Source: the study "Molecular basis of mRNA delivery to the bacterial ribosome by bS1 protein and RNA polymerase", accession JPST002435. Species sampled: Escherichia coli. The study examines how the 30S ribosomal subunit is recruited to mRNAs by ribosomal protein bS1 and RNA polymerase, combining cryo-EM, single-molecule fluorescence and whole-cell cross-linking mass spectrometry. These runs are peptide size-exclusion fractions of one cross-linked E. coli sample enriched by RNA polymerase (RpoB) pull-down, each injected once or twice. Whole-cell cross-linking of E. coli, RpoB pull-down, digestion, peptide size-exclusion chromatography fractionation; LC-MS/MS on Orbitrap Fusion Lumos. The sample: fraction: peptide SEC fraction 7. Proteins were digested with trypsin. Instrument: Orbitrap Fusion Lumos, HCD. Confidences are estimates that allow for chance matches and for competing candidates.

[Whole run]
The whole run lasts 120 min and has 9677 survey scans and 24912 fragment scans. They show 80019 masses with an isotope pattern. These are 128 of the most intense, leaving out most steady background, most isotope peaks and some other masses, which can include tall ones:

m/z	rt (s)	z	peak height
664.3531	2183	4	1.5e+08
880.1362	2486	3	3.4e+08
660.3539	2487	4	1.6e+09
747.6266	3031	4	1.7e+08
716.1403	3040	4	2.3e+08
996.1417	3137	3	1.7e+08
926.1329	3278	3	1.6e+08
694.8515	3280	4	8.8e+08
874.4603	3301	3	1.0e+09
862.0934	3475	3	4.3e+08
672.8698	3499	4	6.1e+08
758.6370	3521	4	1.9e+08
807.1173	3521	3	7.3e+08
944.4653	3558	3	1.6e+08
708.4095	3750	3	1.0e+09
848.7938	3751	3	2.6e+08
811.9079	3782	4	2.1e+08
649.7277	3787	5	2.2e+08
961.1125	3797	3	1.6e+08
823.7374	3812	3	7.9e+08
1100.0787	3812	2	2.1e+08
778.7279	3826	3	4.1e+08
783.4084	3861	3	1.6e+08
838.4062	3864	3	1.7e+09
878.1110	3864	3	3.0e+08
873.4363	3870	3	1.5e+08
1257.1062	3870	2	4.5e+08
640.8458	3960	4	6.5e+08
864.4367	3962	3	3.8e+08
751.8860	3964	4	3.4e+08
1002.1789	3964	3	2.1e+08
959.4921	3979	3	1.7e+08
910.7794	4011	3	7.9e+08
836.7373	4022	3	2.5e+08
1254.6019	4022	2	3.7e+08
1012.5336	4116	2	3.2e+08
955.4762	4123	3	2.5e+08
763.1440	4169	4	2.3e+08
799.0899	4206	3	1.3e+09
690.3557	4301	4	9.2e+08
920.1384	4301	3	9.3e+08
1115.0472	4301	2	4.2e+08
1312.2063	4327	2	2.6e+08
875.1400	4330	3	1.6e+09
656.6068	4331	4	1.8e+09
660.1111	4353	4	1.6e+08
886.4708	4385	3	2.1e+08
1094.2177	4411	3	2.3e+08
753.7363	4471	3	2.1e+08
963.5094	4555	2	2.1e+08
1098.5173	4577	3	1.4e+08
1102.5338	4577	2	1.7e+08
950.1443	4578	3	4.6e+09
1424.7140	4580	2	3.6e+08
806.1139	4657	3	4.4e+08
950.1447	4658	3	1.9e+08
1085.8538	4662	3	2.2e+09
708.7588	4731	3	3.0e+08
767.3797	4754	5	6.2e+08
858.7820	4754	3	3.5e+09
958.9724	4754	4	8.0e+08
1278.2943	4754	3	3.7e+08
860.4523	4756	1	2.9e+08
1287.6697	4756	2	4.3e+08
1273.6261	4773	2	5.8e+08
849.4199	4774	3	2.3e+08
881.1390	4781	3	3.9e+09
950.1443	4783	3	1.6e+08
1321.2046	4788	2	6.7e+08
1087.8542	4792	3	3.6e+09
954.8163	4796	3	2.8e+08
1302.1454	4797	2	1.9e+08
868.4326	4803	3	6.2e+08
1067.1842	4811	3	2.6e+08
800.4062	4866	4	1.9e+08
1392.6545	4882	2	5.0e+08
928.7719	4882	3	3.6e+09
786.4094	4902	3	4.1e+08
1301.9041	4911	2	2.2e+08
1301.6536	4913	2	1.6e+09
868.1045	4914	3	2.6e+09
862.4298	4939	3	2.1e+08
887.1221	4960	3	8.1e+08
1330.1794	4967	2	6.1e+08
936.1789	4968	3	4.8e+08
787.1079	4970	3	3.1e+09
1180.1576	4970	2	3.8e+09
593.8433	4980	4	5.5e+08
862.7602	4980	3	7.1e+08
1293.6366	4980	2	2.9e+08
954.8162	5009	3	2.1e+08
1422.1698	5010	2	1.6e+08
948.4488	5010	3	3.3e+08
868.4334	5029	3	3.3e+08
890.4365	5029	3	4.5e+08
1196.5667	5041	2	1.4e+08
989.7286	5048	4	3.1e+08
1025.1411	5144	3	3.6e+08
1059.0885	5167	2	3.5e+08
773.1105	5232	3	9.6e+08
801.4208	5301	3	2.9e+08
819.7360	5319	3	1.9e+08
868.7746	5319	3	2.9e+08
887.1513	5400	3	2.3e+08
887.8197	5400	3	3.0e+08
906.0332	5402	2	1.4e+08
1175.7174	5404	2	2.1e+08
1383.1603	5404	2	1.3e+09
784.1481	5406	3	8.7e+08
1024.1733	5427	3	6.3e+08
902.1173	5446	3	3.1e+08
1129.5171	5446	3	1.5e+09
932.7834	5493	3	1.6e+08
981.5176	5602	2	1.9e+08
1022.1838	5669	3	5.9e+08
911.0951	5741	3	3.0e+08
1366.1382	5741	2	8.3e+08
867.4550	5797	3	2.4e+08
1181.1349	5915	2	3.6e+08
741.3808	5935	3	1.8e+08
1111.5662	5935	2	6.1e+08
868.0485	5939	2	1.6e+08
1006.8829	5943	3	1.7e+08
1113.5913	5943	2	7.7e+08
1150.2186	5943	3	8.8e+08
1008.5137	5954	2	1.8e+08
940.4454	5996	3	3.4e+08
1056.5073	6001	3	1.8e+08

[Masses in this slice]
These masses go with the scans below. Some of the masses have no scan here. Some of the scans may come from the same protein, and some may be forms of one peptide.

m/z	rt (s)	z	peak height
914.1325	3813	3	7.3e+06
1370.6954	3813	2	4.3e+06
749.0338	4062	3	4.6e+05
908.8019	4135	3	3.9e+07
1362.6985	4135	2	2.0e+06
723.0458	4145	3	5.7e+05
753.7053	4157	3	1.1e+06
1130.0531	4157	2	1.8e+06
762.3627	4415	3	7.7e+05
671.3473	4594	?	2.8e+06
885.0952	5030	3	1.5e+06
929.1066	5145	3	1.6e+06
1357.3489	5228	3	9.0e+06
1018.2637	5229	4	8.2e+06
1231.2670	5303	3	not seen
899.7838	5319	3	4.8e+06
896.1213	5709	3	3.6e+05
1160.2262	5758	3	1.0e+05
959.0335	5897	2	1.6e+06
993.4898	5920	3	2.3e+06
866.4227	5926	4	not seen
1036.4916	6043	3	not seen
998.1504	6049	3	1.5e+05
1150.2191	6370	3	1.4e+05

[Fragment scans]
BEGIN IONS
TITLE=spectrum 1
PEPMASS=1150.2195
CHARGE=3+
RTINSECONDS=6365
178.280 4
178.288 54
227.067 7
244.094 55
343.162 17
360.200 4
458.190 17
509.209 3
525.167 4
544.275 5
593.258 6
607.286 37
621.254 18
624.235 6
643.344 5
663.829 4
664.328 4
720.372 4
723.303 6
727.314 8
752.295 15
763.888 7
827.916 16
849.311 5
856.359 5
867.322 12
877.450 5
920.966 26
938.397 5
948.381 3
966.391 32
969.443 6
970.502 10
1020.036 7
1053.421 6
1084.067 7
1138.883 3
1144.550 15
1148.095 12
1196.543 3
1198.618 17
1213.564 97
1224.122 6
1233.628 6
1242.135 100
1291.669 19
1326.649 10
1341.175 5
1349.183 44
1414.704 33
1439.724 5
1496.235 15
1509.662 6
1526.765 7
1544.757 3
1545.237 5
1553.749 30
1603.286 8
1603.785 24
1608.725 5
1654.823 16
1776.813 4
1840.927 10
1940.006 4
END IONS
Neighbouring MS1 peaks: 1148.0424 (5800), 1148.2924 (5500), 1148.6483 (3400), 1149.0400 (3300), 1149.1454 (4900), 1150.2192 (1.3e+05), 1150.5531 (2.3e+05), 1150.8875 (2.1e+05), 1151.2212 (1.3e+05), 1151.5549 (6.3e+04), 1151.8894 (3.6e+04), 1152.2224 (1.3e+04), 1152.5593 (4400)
Fragment ions: 227.067 is b(2)-NH3+; 244.094 is b(2)+; 343.162 is b(3)+; 360.200 is y(3)+; 458.190 is b(4)+; 509.209 is VDYM internal; 525.167 is DYMD internal; 593.258 is a(5)+; 607.286 is y(10)++; 621.254 is b(5)+; 663.829 is y(11)++; 664.328 is y(11)++ 13C; 720.372 is y(12)++; 727.314 is y(6)+; 752.295 is b(6)+; 763.888 is y(13)++; 827.916 is y(15)++; 849.311 is b(7)-H2O+; 856.359 is y(7)+; 867.322 is b(7)+; 877.450 is y(16)++; 920.966 is y(17)++; 938.397 is a(8)+; 948.381 is b(8)-H2O+; 966.391 is b(8)+; 969.443 is y(8)+; 970.502 is y(18)++; 1020.036 is y(19)++; 1053.421 is b(9)+; 1084.067 is y(20)++; 1144.550 is prec-NH3+++; 1148.095 is y(21)++; 1196.543 is y(10)-NH3+; 1198.618 is y(22)++; 1213.564 is y(10)+; 1233.628 is y(23)-NH3++; 1242.135 is y(23)++; 1291.669 is y(24)++; 1326.649 is y(11)+; 1349.183 is y(25)++; 1414.704 is y(26)++; 1439.724 is y(12)+; 1496.235 is y(27)++; 1509.662 is b(13)+; 1526.765 is y(13)+; 1544.757 is y(28)-H2O++; 1545.237 is b(28)++; 1553.749 is y(28)++; 1603.286 is y(29)++; 1603.785 is y(29)++ 13C; 1608.725 is b(14)+; 1654.823 is y(15)+; 1776.813 is b(16)-H2O+; 1840.927 is y(17)+; 1940.006 is y(18)+
Candidate: DQVDYMDVSTQQVVSVGASLIPFLEHDDANR
Certainty: very strong, 99%

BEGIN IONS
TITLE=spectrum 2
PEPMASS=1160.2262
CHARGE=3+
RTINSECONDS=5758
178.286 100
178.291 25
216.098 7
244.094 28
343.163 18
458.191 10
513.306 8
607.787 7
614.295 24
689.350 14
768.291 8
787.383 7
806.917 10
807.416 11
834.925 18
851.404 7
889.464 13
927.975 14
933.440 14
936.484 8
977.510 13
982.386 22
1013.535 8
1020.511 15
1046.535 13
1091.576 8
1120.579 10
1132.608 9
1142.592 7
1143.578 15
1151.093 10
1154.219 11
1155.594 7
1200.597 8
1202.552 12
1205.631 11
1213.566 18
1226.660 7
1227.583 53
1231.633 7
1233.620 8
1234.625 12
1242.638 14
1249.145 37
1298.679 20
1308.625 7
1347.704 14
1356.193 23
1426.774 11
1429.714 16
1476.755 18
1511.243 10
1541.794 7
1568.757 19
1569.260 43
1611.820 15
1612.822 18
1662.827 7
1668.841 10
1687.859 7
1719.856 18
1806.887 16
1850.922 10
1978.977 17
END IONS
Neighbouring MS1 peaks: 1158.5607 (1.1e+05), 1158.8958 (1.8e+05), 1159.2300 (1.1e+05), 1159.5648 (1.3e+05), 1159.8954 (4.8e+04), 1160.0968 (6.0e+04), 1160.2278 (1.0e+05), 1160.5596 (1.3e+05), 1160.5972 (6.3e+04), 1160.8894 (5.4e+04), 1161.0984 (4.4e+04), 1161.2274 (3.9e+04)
Fragment ions: no assignments
Candidate: none found

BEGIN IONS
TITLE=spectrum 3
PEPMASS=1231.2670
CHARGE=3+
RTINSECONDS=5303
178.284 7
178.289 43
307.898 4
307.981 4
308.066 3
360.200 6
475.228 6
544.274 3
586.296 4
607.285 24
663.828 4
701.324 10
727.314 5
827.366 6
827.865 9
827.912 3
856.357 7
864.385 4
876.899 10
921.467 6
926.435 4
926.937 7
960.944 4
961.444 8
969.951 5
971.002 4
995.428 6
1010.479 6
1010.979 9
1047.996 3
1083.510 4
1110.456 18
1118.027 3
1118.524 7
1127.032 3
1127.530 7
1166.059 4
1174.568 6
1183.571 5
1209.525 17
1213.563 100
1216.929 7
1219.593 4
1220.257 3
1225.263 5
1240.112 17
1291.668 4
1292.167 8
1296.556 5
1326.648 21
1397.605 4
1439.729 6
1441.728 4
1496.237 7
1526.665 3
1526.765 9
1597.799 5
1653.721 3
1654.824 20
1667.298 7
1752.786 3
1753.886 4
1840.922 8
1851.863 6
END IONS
Compared with scan 1, this peptide measures about 243.14 Da heavier. Shared peaks include that scan's y(11)++, y(12)+, y(13)+, y(15)+, y(15)++, y(17)+, y(24)++ and y(27)++. Shifted by that mass: that scan's b(3)+ to 586.296 (b(5)+ here), b(4)+ to 701.324 (b(6)+ here), b(5)+ to 864.385 (b(7)+ here), b(6)+ to 995.428 (b(8)+ here), b(7)+ to 1110.456 (b(9)+ here).
Fragment ions: 360.200 is y(3)+; 475.228 is y(4)+; 586.296 is b(5)+; 607.285 is y(10)++; 663.828 is y(11)++; 701.324 is b(6)+; 727.314 is y(6)+; 827.366 is b(14)++; 827.865 is b(14)++ 13C; 827.912 is y(15)++; 856.357 is y(7)+; 864.385 is b(7)+; 876.899 is b(15)++; 926.435 is b(16)++; 926.937 is b(16)++ 13C; 960.944 is b(17)-H2O++; 961.444 is b(17)-NH3++; 969.951 is b(17)++; 995.428 is b(8)+; 1010.479 is b(18)-H2O++; 1010.979 is b(18)-NH3++; 1047.996 is b(19)++; 1083.510 is b(20)++; 1110.456 is b(9)+; 1118.027 is b(21)-H2O++; 1118.524 is b(21)-NH3++; 1127.032 is b(21)++; 1127.530 is b(21)++ 13C; 1174.568 is b(22)-H2O++; 1183.571 is b(22)++; 1209.525 is b(10)+; 1213.563 is y(10)+; 1225.263 is prec-H2O+++; 1240.112 is b(23)++; 1291.668 is y(24)++; 1292.167 is y(24)++ 13C; 1296.556 is b(11)+; 1326.648 is y(11)+; 1397.605 is b(12)+; 1439.729 is y(12)+; 1496.237 is y(27)++; 1526.765 is y(13)+; 1597.799 is y(14)+; 1653.721 is b(14)+; 1654.824 is y(15)+; 1667.298 is y(30)++; 1752.786 is b(15)+; 1753.886 is y(16)+; 1840.922 is y(17)+; 1851.863 is b(16)+
Candidate: SRDQVDYMDVSTQQVVSVGASLIPFLEHDDANR
Certainty: very strong, 99%

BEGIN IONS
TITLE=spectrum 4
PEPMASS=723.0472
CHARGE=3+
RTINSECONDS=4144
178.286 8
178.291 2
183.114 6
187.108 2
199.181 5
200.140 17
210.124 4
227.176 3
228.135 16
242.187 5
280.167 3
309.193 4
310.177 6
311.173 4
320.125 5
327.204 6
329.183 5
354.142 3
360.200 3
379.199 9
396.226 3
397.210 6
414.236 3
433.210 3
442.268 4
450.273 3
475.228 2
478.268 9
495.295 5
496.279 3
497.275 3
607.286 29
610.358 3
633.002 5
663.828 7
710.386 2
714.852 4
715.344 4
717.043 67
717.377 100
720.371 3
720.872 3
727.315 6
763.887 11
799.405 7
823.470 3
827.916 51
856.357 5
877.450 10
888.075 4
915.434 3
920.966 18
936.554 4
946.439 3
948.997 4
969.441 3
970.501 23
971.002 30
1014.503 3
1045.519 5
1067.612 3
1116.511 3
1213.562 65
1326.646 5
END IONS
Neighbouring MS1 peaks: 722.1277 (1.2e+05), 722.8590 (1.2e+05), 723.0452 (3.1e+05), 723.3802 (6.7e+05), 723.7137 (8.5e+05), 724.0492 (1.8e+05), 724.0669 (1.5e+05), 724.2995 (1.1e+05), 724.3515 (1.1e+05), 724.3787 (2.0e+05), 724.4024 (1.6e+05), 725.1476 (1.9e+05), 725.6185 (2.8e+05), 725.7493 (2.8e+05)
Compared with scan 1, the neutral mass is about 1281.52 Da lighter. Recurring here: scan 1's y(11)+, y(11)++, y(12)++, y(13)++, y(15)++, y(16)++, y(17)++ and y(18)++. Moved by the same mass: that scan's b(14)+ to 327.204 (b(3)+ here).
Fragment ions: 187.108 is VS internal; 199.181 is LI-CO internal; 200.140 is a(2)+; 210.124 is b(2)-H2O+; 227.176 is LI internal; 228.135 is b(2)+; 309.193 is b(3)-H2O+; 310.177 is b(3)-NH3+; 327.204 is b(3)+; 329.183 is GASL internal; 360.200 is y(3)+; 396.226 is b(4)-H2O+; 397.210 is b(4)-NH3+; 414.236 is b(4)+; 475.228 is y(4)+; 495.295 is b(5)-H2O+; 496.279 is b(5)-NH3+; 607.286 is y(10)++; 663.828 is y(11)++; 710.386 is b(8)-H2O+; 717.043 is prec-H2O+++; 717.377 is prec-NH3+++; 720.371 is y(12)++; 720.872 is y(12)++ 13C; 727.315 is y(6)+; 763.887 is y(13)++; 799.405 is y(14)++; 823.470 is b(9)-H2O+; 827.916 is y(15)++; 856.357 is y(7)+; 877.450 is y(16)++; 920.966 is y(17)++; 936.554 is b(10)-H2O+; 969.441 is y(8)+; 970.501 is y(18)++; 971.002 is y(18)++ 13C; 1116.511 is y(9)+; 1213.562 is y(10)+; 1326.646 is y(11)+
Candidate: QVVSVGASLIPFLEHDDANR
Certainty: very strong, 99%

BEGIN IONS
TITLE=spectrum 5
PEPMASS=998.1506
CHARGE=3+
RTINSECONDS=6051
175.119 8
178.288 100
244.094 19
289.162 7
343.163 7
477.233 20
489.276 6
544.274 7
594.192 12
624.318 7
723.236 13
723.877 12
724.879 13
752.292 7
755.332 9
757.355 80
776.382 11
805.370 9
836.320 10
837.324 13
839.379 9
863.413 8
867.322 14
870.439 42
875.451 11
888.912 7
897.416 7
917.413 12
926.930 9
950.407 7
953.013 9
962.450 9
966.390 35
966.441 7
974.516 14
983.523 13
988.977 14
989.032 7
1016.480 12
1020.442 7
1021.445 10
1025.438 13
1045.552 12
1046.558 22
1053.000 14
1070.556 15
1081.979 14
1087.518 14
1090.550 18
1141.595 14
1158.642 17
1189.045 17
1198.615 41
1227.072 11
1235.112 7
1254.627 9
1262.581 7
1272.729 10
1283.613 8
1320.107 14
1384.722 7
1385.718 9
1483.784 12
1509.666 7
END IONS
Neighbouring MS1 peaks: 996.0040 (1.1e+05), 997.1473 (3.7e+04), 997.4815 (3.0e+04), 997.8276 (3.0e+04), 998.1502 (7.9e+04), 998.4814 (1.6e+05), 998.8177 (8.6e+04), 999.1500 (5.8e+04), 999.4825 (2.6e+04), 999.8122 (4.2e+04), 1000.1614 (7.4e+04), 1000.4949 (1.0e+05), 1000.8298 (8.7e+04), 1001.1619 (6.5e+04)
Against scan 1, the neutral mass is about 456.21 Da lighter. The peaks in common include scan 1's b(2)+, b(3)+, b(6)+, b(7)+, b(8)+ and b(13)+. Shifted by that mass: scan 1's y(10)+ to 757.355 (y(6)+ here), y(11)+ to 870.439 (y(7)+ here), y(12)+ to 983.523 (y(8)+ here), y(13)+ to 1070.556 (y(9)+ here), y(15)+ to 1198.615 (y(11)+ here).
Fragment ions: 244.094 is b(2)+; 343.163 is b(3)+; 624.318 is PFLEH internal; 752.292 is b(6)+; 757.355 is y(6)+; 867.322 is b(7)+; 870.439 is y(7)+; 966.390 is b(8)+; 983.523 is y(8)+; 1070.556 is y(9)+; 1141.595 is y(10)+; 1198.615 is y(11)+; 1384.722 is y(13)+; 1385.718 is y(13)+ 13C; 1483.784 is y(14)+; 1509.666 is b(13)+
Candidate: DQVDYMDVSTQQVVSVGASLIPFLEHD
Certainty: very strong, 99%

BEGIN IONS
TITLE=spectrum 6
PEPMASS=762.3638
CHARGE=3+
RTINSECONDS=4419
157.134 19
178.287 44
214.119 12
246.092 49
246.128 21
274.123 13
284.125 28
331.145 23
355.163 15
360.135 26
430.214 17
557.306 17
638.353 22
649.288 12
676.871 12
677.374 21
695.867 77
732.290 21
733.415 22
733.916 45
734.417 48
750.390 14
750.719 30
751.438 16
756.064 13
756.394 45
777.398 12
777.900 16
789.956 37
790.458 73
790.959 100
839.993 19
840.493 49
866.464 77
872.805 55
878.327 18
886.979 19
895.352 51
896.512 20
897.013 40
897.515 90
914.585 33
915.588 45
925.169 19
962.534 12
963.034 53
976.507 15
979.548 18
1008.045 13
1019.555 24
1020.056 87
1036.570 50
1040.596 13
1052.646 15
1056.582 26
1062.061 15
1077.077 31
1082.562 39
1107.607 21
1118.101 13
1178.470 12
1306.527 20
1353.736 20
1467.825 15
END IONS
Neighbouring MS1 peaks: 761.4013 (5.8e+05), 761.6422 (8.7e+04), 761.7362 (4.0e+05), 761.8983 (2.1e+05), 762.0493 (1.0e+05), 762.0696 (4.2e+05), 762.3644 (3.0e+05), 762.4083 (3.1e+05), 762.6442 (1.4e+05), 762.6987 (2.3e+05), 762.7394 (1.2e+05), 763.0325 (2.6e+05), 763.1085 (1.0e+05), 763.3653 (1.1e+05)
Fragment ions: 214.119 is b(2)+; 284.125 is PGE internal; 355.163 is PGEA internal; 638.353 is y(5)+; 695.867 is y(13)++; 732.290 is b(6)+; 734.417 is y(6)-NH3+; 751.438 is y(6)+; 777.398 is y(14)++; 777.900 is y(14)++ 13C; 866.464 is y(7)+; 878.327 is b(7)-NH3+; 895.352 is b(7)+; 979.548 is y(8)+; 1036.570 is y(9)+; 1107.607 is y(10)+; 1178.470 is b(10)+; 1306.527 is b(12)+
Candidate: VNE[Methyl]DEMYPGEAGIDIYNLTK
Certainty: very weak, 15%
Alternatives: VNEDE[Methyl]MYPGEAGIDIYNLTK (very weak, 15%); VNED[Methyl]EMYPGEAGIDIYNLTK (very weak, 5%); none of these (moderate, 65%)
Same sequence; the site is what is uncertain.

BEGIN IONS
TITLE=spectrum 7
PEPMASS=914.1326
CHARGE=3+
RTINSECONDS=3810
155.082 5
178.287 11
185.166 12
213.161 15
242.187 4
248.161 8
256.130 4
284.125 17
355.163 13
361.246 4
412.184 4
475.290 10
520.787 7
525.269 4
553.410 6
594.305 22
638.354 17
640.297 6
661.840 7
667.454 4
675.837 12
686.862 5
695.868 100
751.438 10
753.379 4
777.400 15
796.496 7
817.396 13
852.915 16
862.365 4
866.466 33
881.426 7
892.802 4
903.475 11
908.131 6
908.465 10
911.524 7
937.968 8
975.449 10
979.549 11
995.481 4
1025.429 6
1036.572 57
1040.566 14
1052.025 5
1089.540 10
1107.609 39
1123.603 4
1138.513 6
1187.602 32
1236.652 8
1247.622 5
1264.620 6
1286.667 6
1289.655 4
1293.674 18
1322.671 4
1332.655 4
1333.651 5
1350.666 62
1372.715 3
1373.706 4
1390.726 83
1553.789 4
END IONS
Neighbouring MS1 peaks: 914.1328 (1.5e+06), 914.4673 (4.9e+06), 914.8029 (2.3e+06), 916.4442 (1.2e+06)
Fragment ions: 155.082 is PG internal; 185.166 is a(2)+; 213.161 is b(2)+; 242.187 is IK internal; 248.161 is y(2)+; 284.125 is PGE internal; 355.163 is PGEA internal; 361.246 is y(3)+; 412.184 is PGEAG internal; 475.290 is y(4)+; 520.787 is b(9)++; 525.269 is PGEAGI internal; 553.410 is b(5)+; 594.305 is b(10)++; 638.354 is y(5)+; 667.454 is b(6)+; 675.837 is b(11)++; 686.862 is y(13)-H2O++; 695.868 is y(13)++; 751.438 is y(6)+; 777.400 is y(14)++; 796.496 is b(7)+; 817.396 is b(14)++; 852.915 is b(15)++; 866.466 is y(7)+; 881.426 is b(16)++; 892.802 is prec-CH4SO+++; 908.131 is prec-H2O+++; 908.465 is prec-NH3+++; 911.524 is b(8)+; 937.968 is b(17)++; 979.549 is y(8)+; 995.481 is b(18)++; 1036.572 is y(9)+; 1040.566 is b(9)+; 1052.025 is b(19)++; 1107.609 is y(10)+; 1123.603 is b(10)-CH4SO+; 1187.602 is b(10)+; 1236.652 is y(11)+; 1264.620 is y(22)++; 1286.667 is b(11)-CH4SO+; 1293.674 is y(12)+; 1322.671 is a(11)+; 1332.655 is b(11)-H2O+; 1333.651 is b(11)-NH3+; 1350.666 is b(11)+; 1372.715 is y(13)-H2O+; 1373.706 is y(13)-NH3+; 1390.726 is y(13)+; 1553.789 is y(14)+
Candidate: IVIKVNEDEM[Oxidation]YPGEAGIDIYNLTK
Certainty: very strong, 99%

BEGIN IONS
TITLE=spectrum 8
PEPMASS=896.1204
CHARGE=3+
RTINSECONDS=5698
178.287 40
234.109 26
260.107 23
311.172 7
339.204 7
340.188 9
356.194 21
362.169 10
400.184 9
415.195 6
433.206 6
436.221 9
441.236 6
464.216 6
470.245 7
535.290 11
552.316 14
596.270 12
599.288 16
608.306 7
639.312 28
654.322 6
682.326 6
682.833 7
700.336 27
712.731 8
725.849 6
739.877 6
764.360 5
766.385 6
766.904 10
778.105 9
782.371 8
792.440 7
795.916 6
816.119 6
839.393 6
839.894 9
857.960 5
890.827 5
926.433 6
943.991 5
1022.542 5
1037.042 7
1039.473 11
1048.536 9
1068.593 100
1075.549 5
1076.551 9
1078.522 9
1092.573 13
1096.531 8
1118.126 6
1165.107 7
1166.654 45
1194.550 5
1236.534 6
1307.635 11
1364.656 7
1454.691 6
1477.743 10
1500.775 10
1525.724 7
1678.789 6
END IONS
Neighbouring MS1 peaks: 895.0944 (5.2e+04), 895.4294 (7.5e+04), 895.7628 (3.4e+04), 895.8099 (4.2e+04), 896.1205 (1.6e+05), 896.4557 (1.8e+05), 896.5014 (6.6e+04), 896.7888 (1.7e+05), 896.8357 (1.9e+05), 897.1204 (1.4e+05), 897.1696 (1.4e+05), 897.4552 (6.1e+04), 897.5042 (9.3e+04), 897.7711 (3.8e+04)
Fragment ions: 234.109 is y(2)+; 260.107 is b(2)+; 340.188 is PIE internal; 362.169 is y(3)+; 415.195 is y(4)-H2O+; 433.206 is y(4)+; 441.236 is PIET internal; 464.216 is YAQT internal; 470.245 is b(4)+; 596.270 is y(5)+; 599.288 is b(5)+; 608.306 is PEGPNI internal; 682.326 is b(6)-H2O+; 700.336 is b(6)+; 764.360 is y(7)-H2O+; 782.371 is y(7)+; 926.433 is b(8)+; 1078.522 is y(10)-H2O+; 1096.531 is y(10)+; 1194.550 is b(11)+; 1307.635 is b(12)+; 1364.656 is b(13)+; 1477.743 is b(14)+
Candidate: VC[Carbamidomethyl]PIETPEGPNIGLINSLSVYAQTN
Certainty: very strong, 99%

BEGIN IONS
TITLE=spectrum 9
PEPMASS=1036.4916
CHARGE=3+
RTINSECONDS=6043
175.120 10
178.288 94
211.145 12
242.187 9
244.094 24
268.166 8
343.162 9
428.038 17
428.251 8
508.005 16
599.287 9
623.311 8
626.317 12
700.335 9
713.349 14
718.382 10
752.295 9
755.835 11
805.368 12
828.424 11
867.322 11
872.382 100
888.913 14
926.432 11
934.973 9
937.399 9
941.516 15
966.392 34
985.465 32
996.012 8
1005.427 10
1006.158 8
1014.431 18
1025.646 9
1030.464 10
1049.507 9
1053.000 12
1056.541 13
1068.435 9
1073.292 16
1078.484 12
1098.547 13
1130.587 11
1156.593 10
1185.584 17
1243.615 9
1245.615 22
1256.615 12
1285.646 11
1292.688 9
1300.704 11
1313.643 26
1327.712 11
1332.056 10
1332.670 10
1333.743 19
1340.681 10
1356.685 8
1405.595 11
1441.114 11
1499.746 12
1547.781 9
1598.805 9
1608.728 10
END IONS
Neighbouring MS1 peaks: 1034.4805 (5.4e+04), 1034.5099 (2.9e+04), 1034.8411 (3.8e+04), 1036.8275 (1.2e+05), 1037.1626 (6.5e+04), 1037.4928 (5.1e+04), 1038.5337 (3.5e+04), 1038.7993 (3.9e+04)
Relative to scan 5, the neutral mass is about 115.02 Da heavier. Recurring here: that scan's b(2)+, b(3)+, b(6)+, b(7)+ and b(8)+. Moved by the same mass: scan 5's y(6)+ to 872.382 (y(7)+ here), y(7)+ to 985.465 (y(8)+ here), y(8)+ to 1098.547 (y(9)+ here), y(9)+ to 1185.584 (y(10)+ here), y(10)+ to 1256.615 (y(11)+ here).
Fragment ions: 244.094 is b(2)+; 343.162 is b(3)+; 752.295 is b(6)+; 867.322 is b(7)+; 872.382 is y(7)+; 966.392 is b(8)+; 985.465 is y(8)+; 1098.547 is y(9)+; 1185.584 is y(10)+; 1256.615 is y(11)+; 1313.643 is y(12)+; 1499.746 is y(14)+; 1598.805 is y(15)+; 1608.728 is b(14)+
Candidate: DQVDYMDVSTQQVVSVGASLIPFLEHDD
Certainty: strong, 90%

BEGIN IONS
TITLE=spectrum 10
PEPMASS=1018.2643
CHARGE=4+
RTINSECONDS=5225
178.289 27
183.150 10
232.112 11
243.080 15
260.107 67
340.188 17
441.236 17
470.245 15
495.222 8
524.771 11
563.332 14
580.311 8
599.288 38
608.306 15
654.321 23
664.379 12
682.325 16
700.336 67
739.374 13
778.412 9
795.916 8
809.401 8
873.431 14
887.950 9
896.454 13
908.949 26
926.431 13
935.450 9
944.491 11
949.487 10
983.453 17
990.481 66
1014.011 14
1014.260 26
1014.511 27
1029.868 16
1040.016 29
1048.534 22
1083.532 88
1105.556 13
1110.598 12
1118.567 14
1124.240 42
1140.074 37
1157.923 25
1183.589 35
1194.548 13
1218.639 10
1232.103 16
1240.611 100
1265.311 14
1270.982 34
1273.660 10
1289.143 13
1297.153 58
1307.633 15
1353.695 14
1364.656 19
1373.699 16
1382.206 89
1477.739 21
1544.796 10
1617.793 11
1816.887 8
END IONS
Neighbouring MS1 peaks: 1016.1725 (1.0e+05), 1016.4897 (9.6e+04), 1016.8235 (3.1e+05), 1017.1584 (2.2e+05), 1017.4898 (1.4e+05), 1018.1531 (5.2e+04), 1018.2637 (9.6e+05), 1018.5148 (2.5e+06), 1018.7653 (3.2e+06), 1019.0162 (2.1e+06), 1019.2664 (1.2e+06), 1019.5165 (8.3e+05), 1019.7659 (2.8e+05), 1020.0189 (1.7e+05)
Relative to scan 8, this peptide measures about 1383.69 Da heavier. Recurring here: scan 8's b(4)+, b(5)+, b(6)+, b(8)+, b(11)+, b(12)+, b(13)+ and b(14)+. Moved by the same mass: that scan's y(2)+ to 1617.793 (y(13)+ here), y(4)+ to 1816.887 (y(15)+ here).
Fragment ions: 232.112 is a(2)+; 260.107 is b(2)+; 340.188 is PIE internal; 441.236 is PIET internal; 470.245 is b(4)+; 495.222 is PEGPN internal; 563.332 is y(4)+; 599.288 is b(5)+; 608.306 is PEGPNI internal; 664.379 is y(5)+; 682.325 is b(6)-H2O+; 700.336 is b(6)+; 809.401 is y(13)++; 873.431 is y(14)++; 908.949 is y(15)++; 926.431 is b(8)+; 983.453 is b(9)+; 990.481 is y(16)++; 1014.011 is prec-NH3++++; 1014.260 is prec-NH3++++ 13C; 1014.511 is prec-NH3++++ 13C2; 1029.868 is y(27)+++; 1040.016 is y(17)++; 1083.532 is y(18)++; 1110.598 is y(9)+; 1124.240 is y(30)+++; 1140.074 is y(19)++; 1157.923 is y(31)+++; 1183.589 is y(20)++; 1194.548 is b(11)+; 1232.103 is y(21)-NH3++; 1240.611 is y(21)++; 1270.982 is y(34)+++; 1273.660 is y(10)+; 1297.153 is y(22)++; 1307.633 is b(12)+; 1353.695 is y(23)++; 1364.656 is b(13)+; 1373.699 is y(24)-NH3++; 1382.206 is y(24)++; 1477.739 is b(14)+; 1617.793 is y(13)+; 1816.887 is y(15)+
Candidate: VC[Carbamidomethyl]PIETPEGPNIGLINSLSVYAQTNEYGFLETPYRK
Certainty: very strong, 99%

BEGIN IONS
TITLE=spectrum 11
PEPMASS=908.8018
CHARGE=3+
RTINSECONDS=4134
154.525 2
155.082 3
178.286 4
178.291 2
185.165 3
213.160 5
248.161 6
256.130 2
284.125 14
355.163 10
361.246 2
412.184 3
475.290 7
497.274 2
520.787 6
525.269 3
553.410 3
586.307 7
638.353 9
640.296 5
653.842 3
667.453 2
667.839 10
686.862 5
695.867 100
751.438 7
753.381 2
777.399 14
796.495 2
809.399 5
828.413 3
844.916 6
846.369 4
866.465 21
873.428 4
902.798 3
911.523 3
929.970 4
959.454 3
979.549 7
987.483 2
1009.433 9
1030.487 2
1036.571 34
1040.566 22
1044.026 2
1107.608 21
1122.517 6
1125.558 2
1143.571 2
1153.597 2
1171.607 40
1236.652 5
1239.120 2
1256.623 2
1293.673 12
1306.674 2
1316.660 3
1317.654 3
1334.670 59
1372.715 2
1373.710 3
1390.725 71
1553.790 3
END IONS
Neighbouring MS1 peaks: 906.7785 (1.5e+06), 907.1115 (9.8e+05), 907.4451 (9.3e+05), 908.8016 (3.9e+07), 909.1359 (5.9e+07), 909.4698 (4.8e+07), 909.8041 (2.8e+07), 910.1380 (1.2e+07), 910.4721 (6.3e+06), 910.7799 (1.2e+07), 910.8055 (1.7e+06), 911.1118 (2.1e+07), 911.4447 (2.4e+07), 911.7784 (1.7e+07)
Relative to scan 7, this peptide measures about 15.99 Da lighter. Shared peaks include scan 7's y(9)+, y(10)+, y(11)+, y(12)+, y(13)+, y(13)++, y(14)+ and y(14)++. Shifted by that mass, divided by the ion's charge: that scan's b(10)+ to 1171.607, b(10)++ to 586.307, b(11)+ to 1334.670, b(11)++ to 667.839, b(14)++ to 809.399.
Fragment ions: 155.082 is PG internal; 185.165 is a(2)+; 213.160 is b(2)+; 248.161 is y(2)+; 284.125 is PGE internal; 355.163 is PGEA internal; 361.246 is y(3)+; 412.184 is PGEAG internal; 475.290 is y(4)+; 520.787 is b(9)++; 525.269 is PGEAGI internal; 553.410 is b(5)+; 586.307 is b(10)++; 638.353 is y(5)+; 667.453 is b(6)+; 667.839 is b(11)++; 686.862 is y(13)-H2O++; 695.867 is y(13)++; 751.438 is y(6)+; 777.399 is y(14)++; 796.495 is b(7)+; 809.399 is b(14)++; 844.916 is b(15)++; 866.465 is y(7)+; 873.428 is b(16)++; 902.798 is prec-H2O+++; 911.523 is b(8)+; 929.970 is b(17)++; 979.549 is y(8)+; 987.483 is b(18)++; 1036.571 is y(9)+; 1040.566 is b(9)+; 1044.026 is b(19)++; 1107.608 is y(10)+; 1125.558 is b(20)++; 1153.597 is b(10)-H2O+; 1171.607 is b(10)+; 1236.652 is y(11)+; 1239.120 is b(22)++; 1256.623 is y(22)++; 1293.673 is y(12)+; 1306.674 is a(11)+; 1316.660 is b(11)-H2O+; 1317.654 is b(11)-NH3+; 1334.670 is b(11)+; 1372.715 is y(13)-H2O+; 1373.710 is y(13)-NH3+; 1390.725 is y(13)+; 1553.790 is y(14)+
Candidate: IVIKVNEDEMYPGEAGIDIYNLTK
Certainty: very strong, 99%

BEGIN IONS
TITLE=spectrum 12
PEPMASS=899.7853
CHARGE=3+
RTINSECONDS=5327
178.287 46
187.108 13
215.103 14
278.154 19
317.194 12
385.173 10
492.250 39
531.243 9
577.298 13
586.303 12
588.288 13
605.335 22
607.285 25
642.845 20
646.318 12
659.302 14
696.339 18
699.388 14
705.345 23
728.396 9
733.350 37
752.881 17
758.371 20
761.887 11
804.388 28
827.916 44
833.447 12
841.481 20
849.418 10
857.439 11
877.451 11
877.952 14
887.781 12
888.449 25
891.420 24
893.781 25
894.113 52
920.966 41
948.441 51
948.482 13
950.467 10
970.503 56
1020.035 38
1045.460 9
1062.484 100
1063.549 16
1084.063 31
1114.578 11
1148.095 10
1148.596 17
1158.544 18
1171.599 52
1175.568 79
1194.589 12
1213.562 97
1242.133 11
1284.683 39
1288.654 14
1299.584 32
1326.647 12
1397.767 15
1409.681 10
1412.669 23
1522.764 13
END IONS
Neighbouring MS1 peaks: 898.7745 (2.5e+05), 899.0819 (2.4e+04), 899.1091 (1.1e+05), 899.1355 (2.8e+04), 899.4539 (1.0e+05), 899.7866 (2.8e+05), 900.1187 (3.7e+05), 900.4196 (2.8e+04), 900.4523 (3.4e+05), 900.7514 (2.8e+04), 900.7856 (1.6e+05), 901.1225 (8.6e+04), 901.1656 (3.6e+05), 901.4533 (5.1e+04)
Compared with scan 4, the neutral mass is about 530.21 Da heavier. Shared peaks include that scan's y(10)+, y(10)++, y(11)+, y(15)++, y(16)++, y(17)++ and y(18)++.
Fragment ions: 187.108 is a(2)+; 215.103 is b(2)+; 385.173 is b(4)-H2O+; 531.243 is b(5)+; 607.285 is y(10)++; 659.302 is b(6)+; 758.371 is b(7)+; 827.916 is y(15)++; 857.439 is b(8)+; 877.451 is y(16)++; 877.952 is y(16)++ 13C; 893.781 is prec-H2O+++; 894.113 is prec-NH3+++; 920.966 is y(17)++; 970.503 is y(18)++; 1020.035 is y(19)++; 1084.063 is y(20)++; 1148.095 is y(21)++; 1148.596 is y(21)++ 13C; 1171.599 is b(12)+; 1213.562 is y(10)+; 1242.133 is y(23)++; 1326.647 is y(11)+
Candidate: DVSTQQVVSVGASLIPFLEHDDANR
Certainty: strong, 90%

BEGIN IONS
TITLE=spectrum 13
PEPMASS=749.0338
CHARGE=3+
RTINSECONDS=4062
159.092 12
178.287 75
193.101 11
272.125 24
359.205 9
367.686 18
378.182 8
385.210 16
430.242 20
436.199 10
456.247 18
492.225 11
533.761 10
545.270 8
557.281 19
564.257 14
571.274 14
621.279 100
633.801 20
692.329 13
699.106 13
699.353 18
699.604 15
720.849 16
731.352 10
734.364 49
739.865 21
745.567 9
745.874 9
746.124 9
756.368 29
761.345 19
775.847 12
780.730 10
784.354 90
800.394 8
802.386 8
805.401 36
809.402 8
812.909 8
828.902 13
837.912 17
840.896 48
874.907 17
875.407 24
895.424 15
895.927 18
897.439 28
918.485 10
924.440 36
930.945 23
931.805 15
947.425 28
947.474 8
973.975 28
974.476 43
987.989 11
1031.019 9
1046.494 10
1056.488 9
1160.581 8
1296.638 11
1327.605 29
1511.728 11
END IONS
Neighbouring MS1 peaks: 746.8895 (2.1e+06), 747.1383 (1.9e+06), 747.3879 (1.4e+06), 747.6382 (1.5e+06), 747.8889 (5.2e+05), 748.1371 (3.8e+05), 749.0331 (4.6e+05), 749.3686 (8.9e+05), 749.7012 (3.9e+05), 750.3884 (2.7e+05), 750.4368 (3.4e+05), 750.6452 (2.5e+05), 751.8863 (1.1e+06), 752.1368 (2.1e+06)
Fragment ions: 272.125 is b(3)+; 367.686 is y(6)++; 385.210 is b(4)+; 436.199 is y(3)+; 456.247 is b(5)+; 557.281 is y(5)-CH4SO+; 564.257 is y(4)+; 571.274 is b(6)+; 621.279 is y(5)+; 734.364 is y(6)+; 800.394 is y(15)-H2O++; 805.401 is y(7)+; 809.402 is y(15)++; 828.902 is y(16)-H2O++; 837.912 is y(16)++; 895.424 is y(17)++; 895.927 is y(17)++ 13C; 918.485 is y(8)+; 930.945 is y(18)++; 1327.605 is b(14)+; 1511.728 is b(16)+
Candidate: GDVLADGPSTDLGELALGQNM[Oxidation]R
Certainty: very strong, 99%

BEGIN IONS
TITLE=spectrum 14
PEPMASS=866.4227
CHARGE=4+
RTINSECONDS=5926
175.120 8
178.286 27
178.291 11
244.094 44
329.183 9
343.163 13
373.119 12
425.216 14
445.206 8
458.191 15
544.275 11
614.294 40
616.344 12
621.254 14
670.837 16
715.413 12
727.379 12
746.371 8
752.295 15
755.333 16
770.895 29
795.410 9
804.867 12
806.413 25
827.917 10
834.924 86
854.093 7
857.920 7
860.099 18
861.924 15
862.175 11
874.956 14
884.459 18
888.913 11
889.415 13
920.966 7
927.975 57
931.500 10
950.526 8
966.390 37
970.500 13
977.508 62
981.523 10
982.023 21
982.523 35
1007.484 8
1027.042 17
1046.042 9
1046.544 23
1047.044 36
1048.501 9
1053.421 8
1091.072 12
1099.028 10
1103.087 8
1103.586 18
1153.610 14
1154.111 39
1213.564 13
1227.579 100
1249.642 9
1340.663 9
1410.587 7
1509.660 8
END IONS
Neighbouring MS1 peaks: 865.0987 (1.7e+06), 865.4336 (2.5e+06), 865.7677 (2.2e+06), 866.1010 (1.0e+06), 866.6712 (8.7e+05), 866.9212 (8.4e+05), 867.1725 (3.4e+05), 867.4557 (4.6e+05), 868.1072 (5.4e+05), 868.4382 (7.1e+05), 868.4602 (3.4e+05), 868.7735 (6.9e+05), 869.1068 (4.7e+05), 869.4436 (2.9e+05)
Fragment ions: no assignments
Candidate: no peptide assigned

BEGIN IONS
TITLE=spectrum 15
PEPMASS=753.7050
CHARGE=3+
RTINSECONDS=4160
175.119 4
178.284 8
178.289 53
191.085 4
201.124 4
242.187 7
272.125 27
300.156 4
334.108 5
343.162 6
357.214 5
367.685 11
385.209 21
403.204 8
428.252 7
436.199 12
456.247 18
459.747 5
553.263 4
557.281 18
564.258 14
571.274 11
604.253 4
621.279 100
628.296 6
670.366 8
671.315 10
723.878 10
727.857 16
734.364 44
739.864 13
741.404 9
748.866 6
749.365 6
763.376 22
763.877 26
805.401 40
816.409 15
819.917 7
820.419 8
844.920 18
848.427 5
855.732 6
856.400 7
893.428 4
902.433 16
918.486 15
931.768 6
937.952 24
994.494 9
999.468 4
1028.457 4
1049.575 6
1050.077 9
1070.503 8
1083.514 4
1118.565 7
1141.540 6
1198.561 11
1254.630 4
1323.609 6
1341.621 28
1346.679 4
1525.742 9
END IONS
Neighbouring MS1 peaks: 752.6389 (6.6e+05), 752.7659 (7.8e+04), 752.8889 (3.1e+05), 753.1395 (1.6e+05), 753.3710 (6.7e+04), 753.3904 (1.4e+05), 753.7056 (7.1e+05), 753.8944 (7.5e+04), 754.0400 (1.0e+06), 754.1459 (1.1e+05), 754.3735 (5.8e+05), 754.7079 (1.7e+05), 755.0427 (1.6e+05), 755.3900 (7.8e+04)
Against scan 13, this peptide measures about 14.01 Da heavier. The peaks in common include that scan's b(6)+, y(3)+, y(4)+, y(5)+, y(6)+, y(6)++, y(7)+ and y(8)+. Shifted by that mass, divided by the ion's charge: scan 13's b(14)+ to 1341.621, b(16)+ to 1525.742, y(15)++ to 816.409, y(16)++ to 844.920, y(17)++ to 902.433.
Fragment ions: 175.119 is y(1)+; 272.125 is b(3)+; 300.156 is LAD internal; 343.162 is GPST internal; 357.214 is a(4)+; 367.685 is y(6)++; 385.209 is b(4)+; 403.204 is y(7)++; 428.252 is a(5)+; 436.199 is y(3)+; 456.247 is b(5)+; 459.747 is y(8)++; 553.263 is b(6)-H2O+; 557.281 is y(5)-CH4SO+; 564.258 is y(4)+; 571.274 is b(6)+; 604.253 is y(5)-NH3+; 621.279 is y(5)+; 628.296 is b(7)+; 670.366 is y(6)-CH4SO+; 734.364 is y(6)+; 741.404 is y(7)-CH4SO+; 805.401 is y(7)+; 816.409 is y(15)++; 844.920 is y(16)++; 893.428 is y(17)-H2O++; 902.433 is y(17)++; 918.486 is y(8)+; 937.952 is y(18)++; 994.494 is y(19)++; 1028.457 is b(11)+; 1118.565 is y(10)+; 1141.540 is b(12)+; 1198.561 is b(13)+; 1323.609 is b(14)-H2O+; 1341.621 is b(14)+; 1346.679 is y(12)+; 1525.742 is b(16)+
Candidate: GDVLADGPSTDLGE[Methyl]LALGQNM[Oxidation]R
Certainty: strong, 90%

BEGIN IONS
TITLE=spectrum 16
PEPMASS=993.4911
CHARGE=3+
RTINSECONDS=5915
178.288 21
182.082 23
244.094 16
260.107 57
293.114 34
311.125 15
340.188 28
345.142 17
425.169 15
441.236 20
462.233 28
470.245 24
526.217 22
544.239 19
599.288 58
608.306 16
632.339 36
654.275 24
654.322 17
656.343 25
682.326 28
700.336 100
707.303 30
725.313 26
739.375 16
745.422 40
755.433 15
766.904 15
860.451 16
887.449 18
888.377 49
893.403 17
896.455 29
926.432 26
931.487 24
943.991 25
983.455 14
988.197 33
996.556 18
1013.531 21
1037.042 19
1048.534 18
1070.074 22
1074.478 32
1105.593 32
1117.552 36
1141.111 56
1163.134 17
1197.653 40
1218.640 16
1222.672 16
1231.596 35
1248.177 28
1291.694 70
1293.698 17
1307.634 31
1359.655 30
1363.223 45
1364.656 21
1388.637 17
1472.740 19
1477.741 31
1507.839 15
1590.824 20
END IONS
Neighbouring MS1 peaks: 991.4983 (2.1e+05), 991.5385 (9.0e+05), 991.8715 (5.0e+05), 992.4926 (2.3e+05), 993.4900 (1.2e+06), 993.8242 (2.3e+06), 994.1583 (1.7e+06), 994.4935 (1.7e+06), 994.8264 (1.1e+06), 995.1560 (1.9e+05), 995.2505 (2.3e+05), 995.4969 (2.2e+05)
Compared with scan 8, the neutral mass is about 292.11 Da heavier. Recurring here: that scan's b(2)+, b(4)+, b(5)+, b(6)+, b(8)+, b(12)+, b(13)+ and b(14)+. Shifted by that mass: scan 8's y(2)+ to 526.217 (y(4)+ here), y(3)+ to 654.275 (y(5)+ here), y(4)+ to 725.313 (y(6)+ here), y(5)+ to 888.377 (y(7)+ here), y(7)+ to 1074.478 (y(9)+ here).
Fragment ions: 182.082 is y(1)+; 260.107 is b(2)+; 293.114 is y(2)-H2O+; 311.125 is y(2)+; 340.188 is PIE internal; 345.142 is TNE internal; 425.169 is y(3)+; 441.236 is PIET internal; 462.233 is VYAQ internal; 470.245 is b(4)+; 526.217 is y(4)+; 599.288 is b(5)+; 608.306 is PEGPNI internal; 654.275 is y(5)+; 682.326 is b(6)-H2O+; 700.336 is b(6)+; 707.303 is y(6)-H2O+; 725.313 is y(6)+; 888.377 is y(7)+; 926.432 is b(8)+; 983.455 is b(9)+; 1074.478 is y(9)+; 1307.634 is b(12)+; 1364.656 is b(13)+; 1388.637 is y(12)+; 1477.741 is b(14)+; 1590.824 is b(15)+
Candidate: VC[Carbamidomethyl]PIETPEGPNIGLINSLSVYAQTNEY
Certainty: very strong, 99%

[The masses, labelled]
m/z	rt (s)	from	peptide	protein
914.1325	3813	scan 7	IVIKVNEDEM[Oxidation]YPGEAGIDIYNLTK	rpoB
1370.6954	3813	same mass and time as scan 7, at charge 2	IVIKVNEDEM[Oxidation]YPGEAGIDIYNLTK	rpoB
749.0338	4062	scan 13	GDVLADGPSTDLGELALGQNM[Oxidation]R	rpoB
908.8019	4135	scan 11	IVIKVNEDEMYPGEAGIDIYNLTK	rpoB
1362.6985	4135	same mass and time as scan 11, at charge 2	IVIKVNEDEMYPGEAGIDIYNLTK	rpoB
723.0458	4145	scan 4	QVVSVGASLIPFLEHDDANR	rpoB
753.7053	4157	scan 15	GDVLADGPSTDLGE[Methyl]LALGQNM[Oxidation]R	rpoB
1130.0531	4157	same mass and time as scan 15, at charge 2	GDVLADGPSTDLGE[Methyl]LALGQNM[Oxidation]R	rpoB
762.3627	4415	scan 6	VNE[Methyl]DEMYPGEAGIDIYNLTK (only a guess)	rpoB, if the peptide is right
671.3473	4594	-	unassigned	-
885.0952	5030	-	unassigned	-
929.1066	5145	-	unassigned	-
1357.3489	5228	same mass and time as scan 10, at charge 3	VC[Carbamidomethyl]PIETPEGPNIGLINSLSVYAQTNEYGFLETPYRK	rpoB
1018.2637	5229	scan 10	VC[Carbamidomethyl]PIETPEGPNIGLINSLSVYAQTNEYGFLETPYRK	rpoB
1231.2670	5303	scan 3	SRDQVDYMDVSTQQVVSVGASLIPFLEHDDANR	rpoB
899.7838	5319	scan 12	DVSTQQVVSVGASLIPFLEHDDANR	rpoB
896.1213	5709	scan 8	VC[Carbamidomethyl]PIETPEGPNIGLINSLSVYAQTN	rpoB
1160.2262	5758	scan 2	unassigned	-
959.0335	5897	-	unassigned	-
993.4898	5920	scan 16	VC[Carbamidomethyl]PIETPEGPNIGLINSLSVYAQTNEY	rpoB
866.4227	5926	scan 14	unassigned	-
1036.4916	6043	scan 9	DQVDYMDVSTQQVVSVGASLIPFLEHDD	rpoB
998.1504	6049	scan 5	DQVDYMDVSTQQVVSVGASLIPFLEHD	rpoB
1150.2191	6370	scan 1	DQVDYMDVSTQQVVSVGASLIPFLEHDDANR	rpoB

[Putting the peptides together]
- Scans 1, 3, 4, 5, 7, 8, 9, 10, 11, 12, 13, 15 and 16: 11 peptides of DNA-directed RNA polymerase subunit beta (rpoB, P0A8V4). These scans cover residues 558-593, 646-678, 732-755 and 780-801 of its 1342 residues. Scan 6 may belong here too.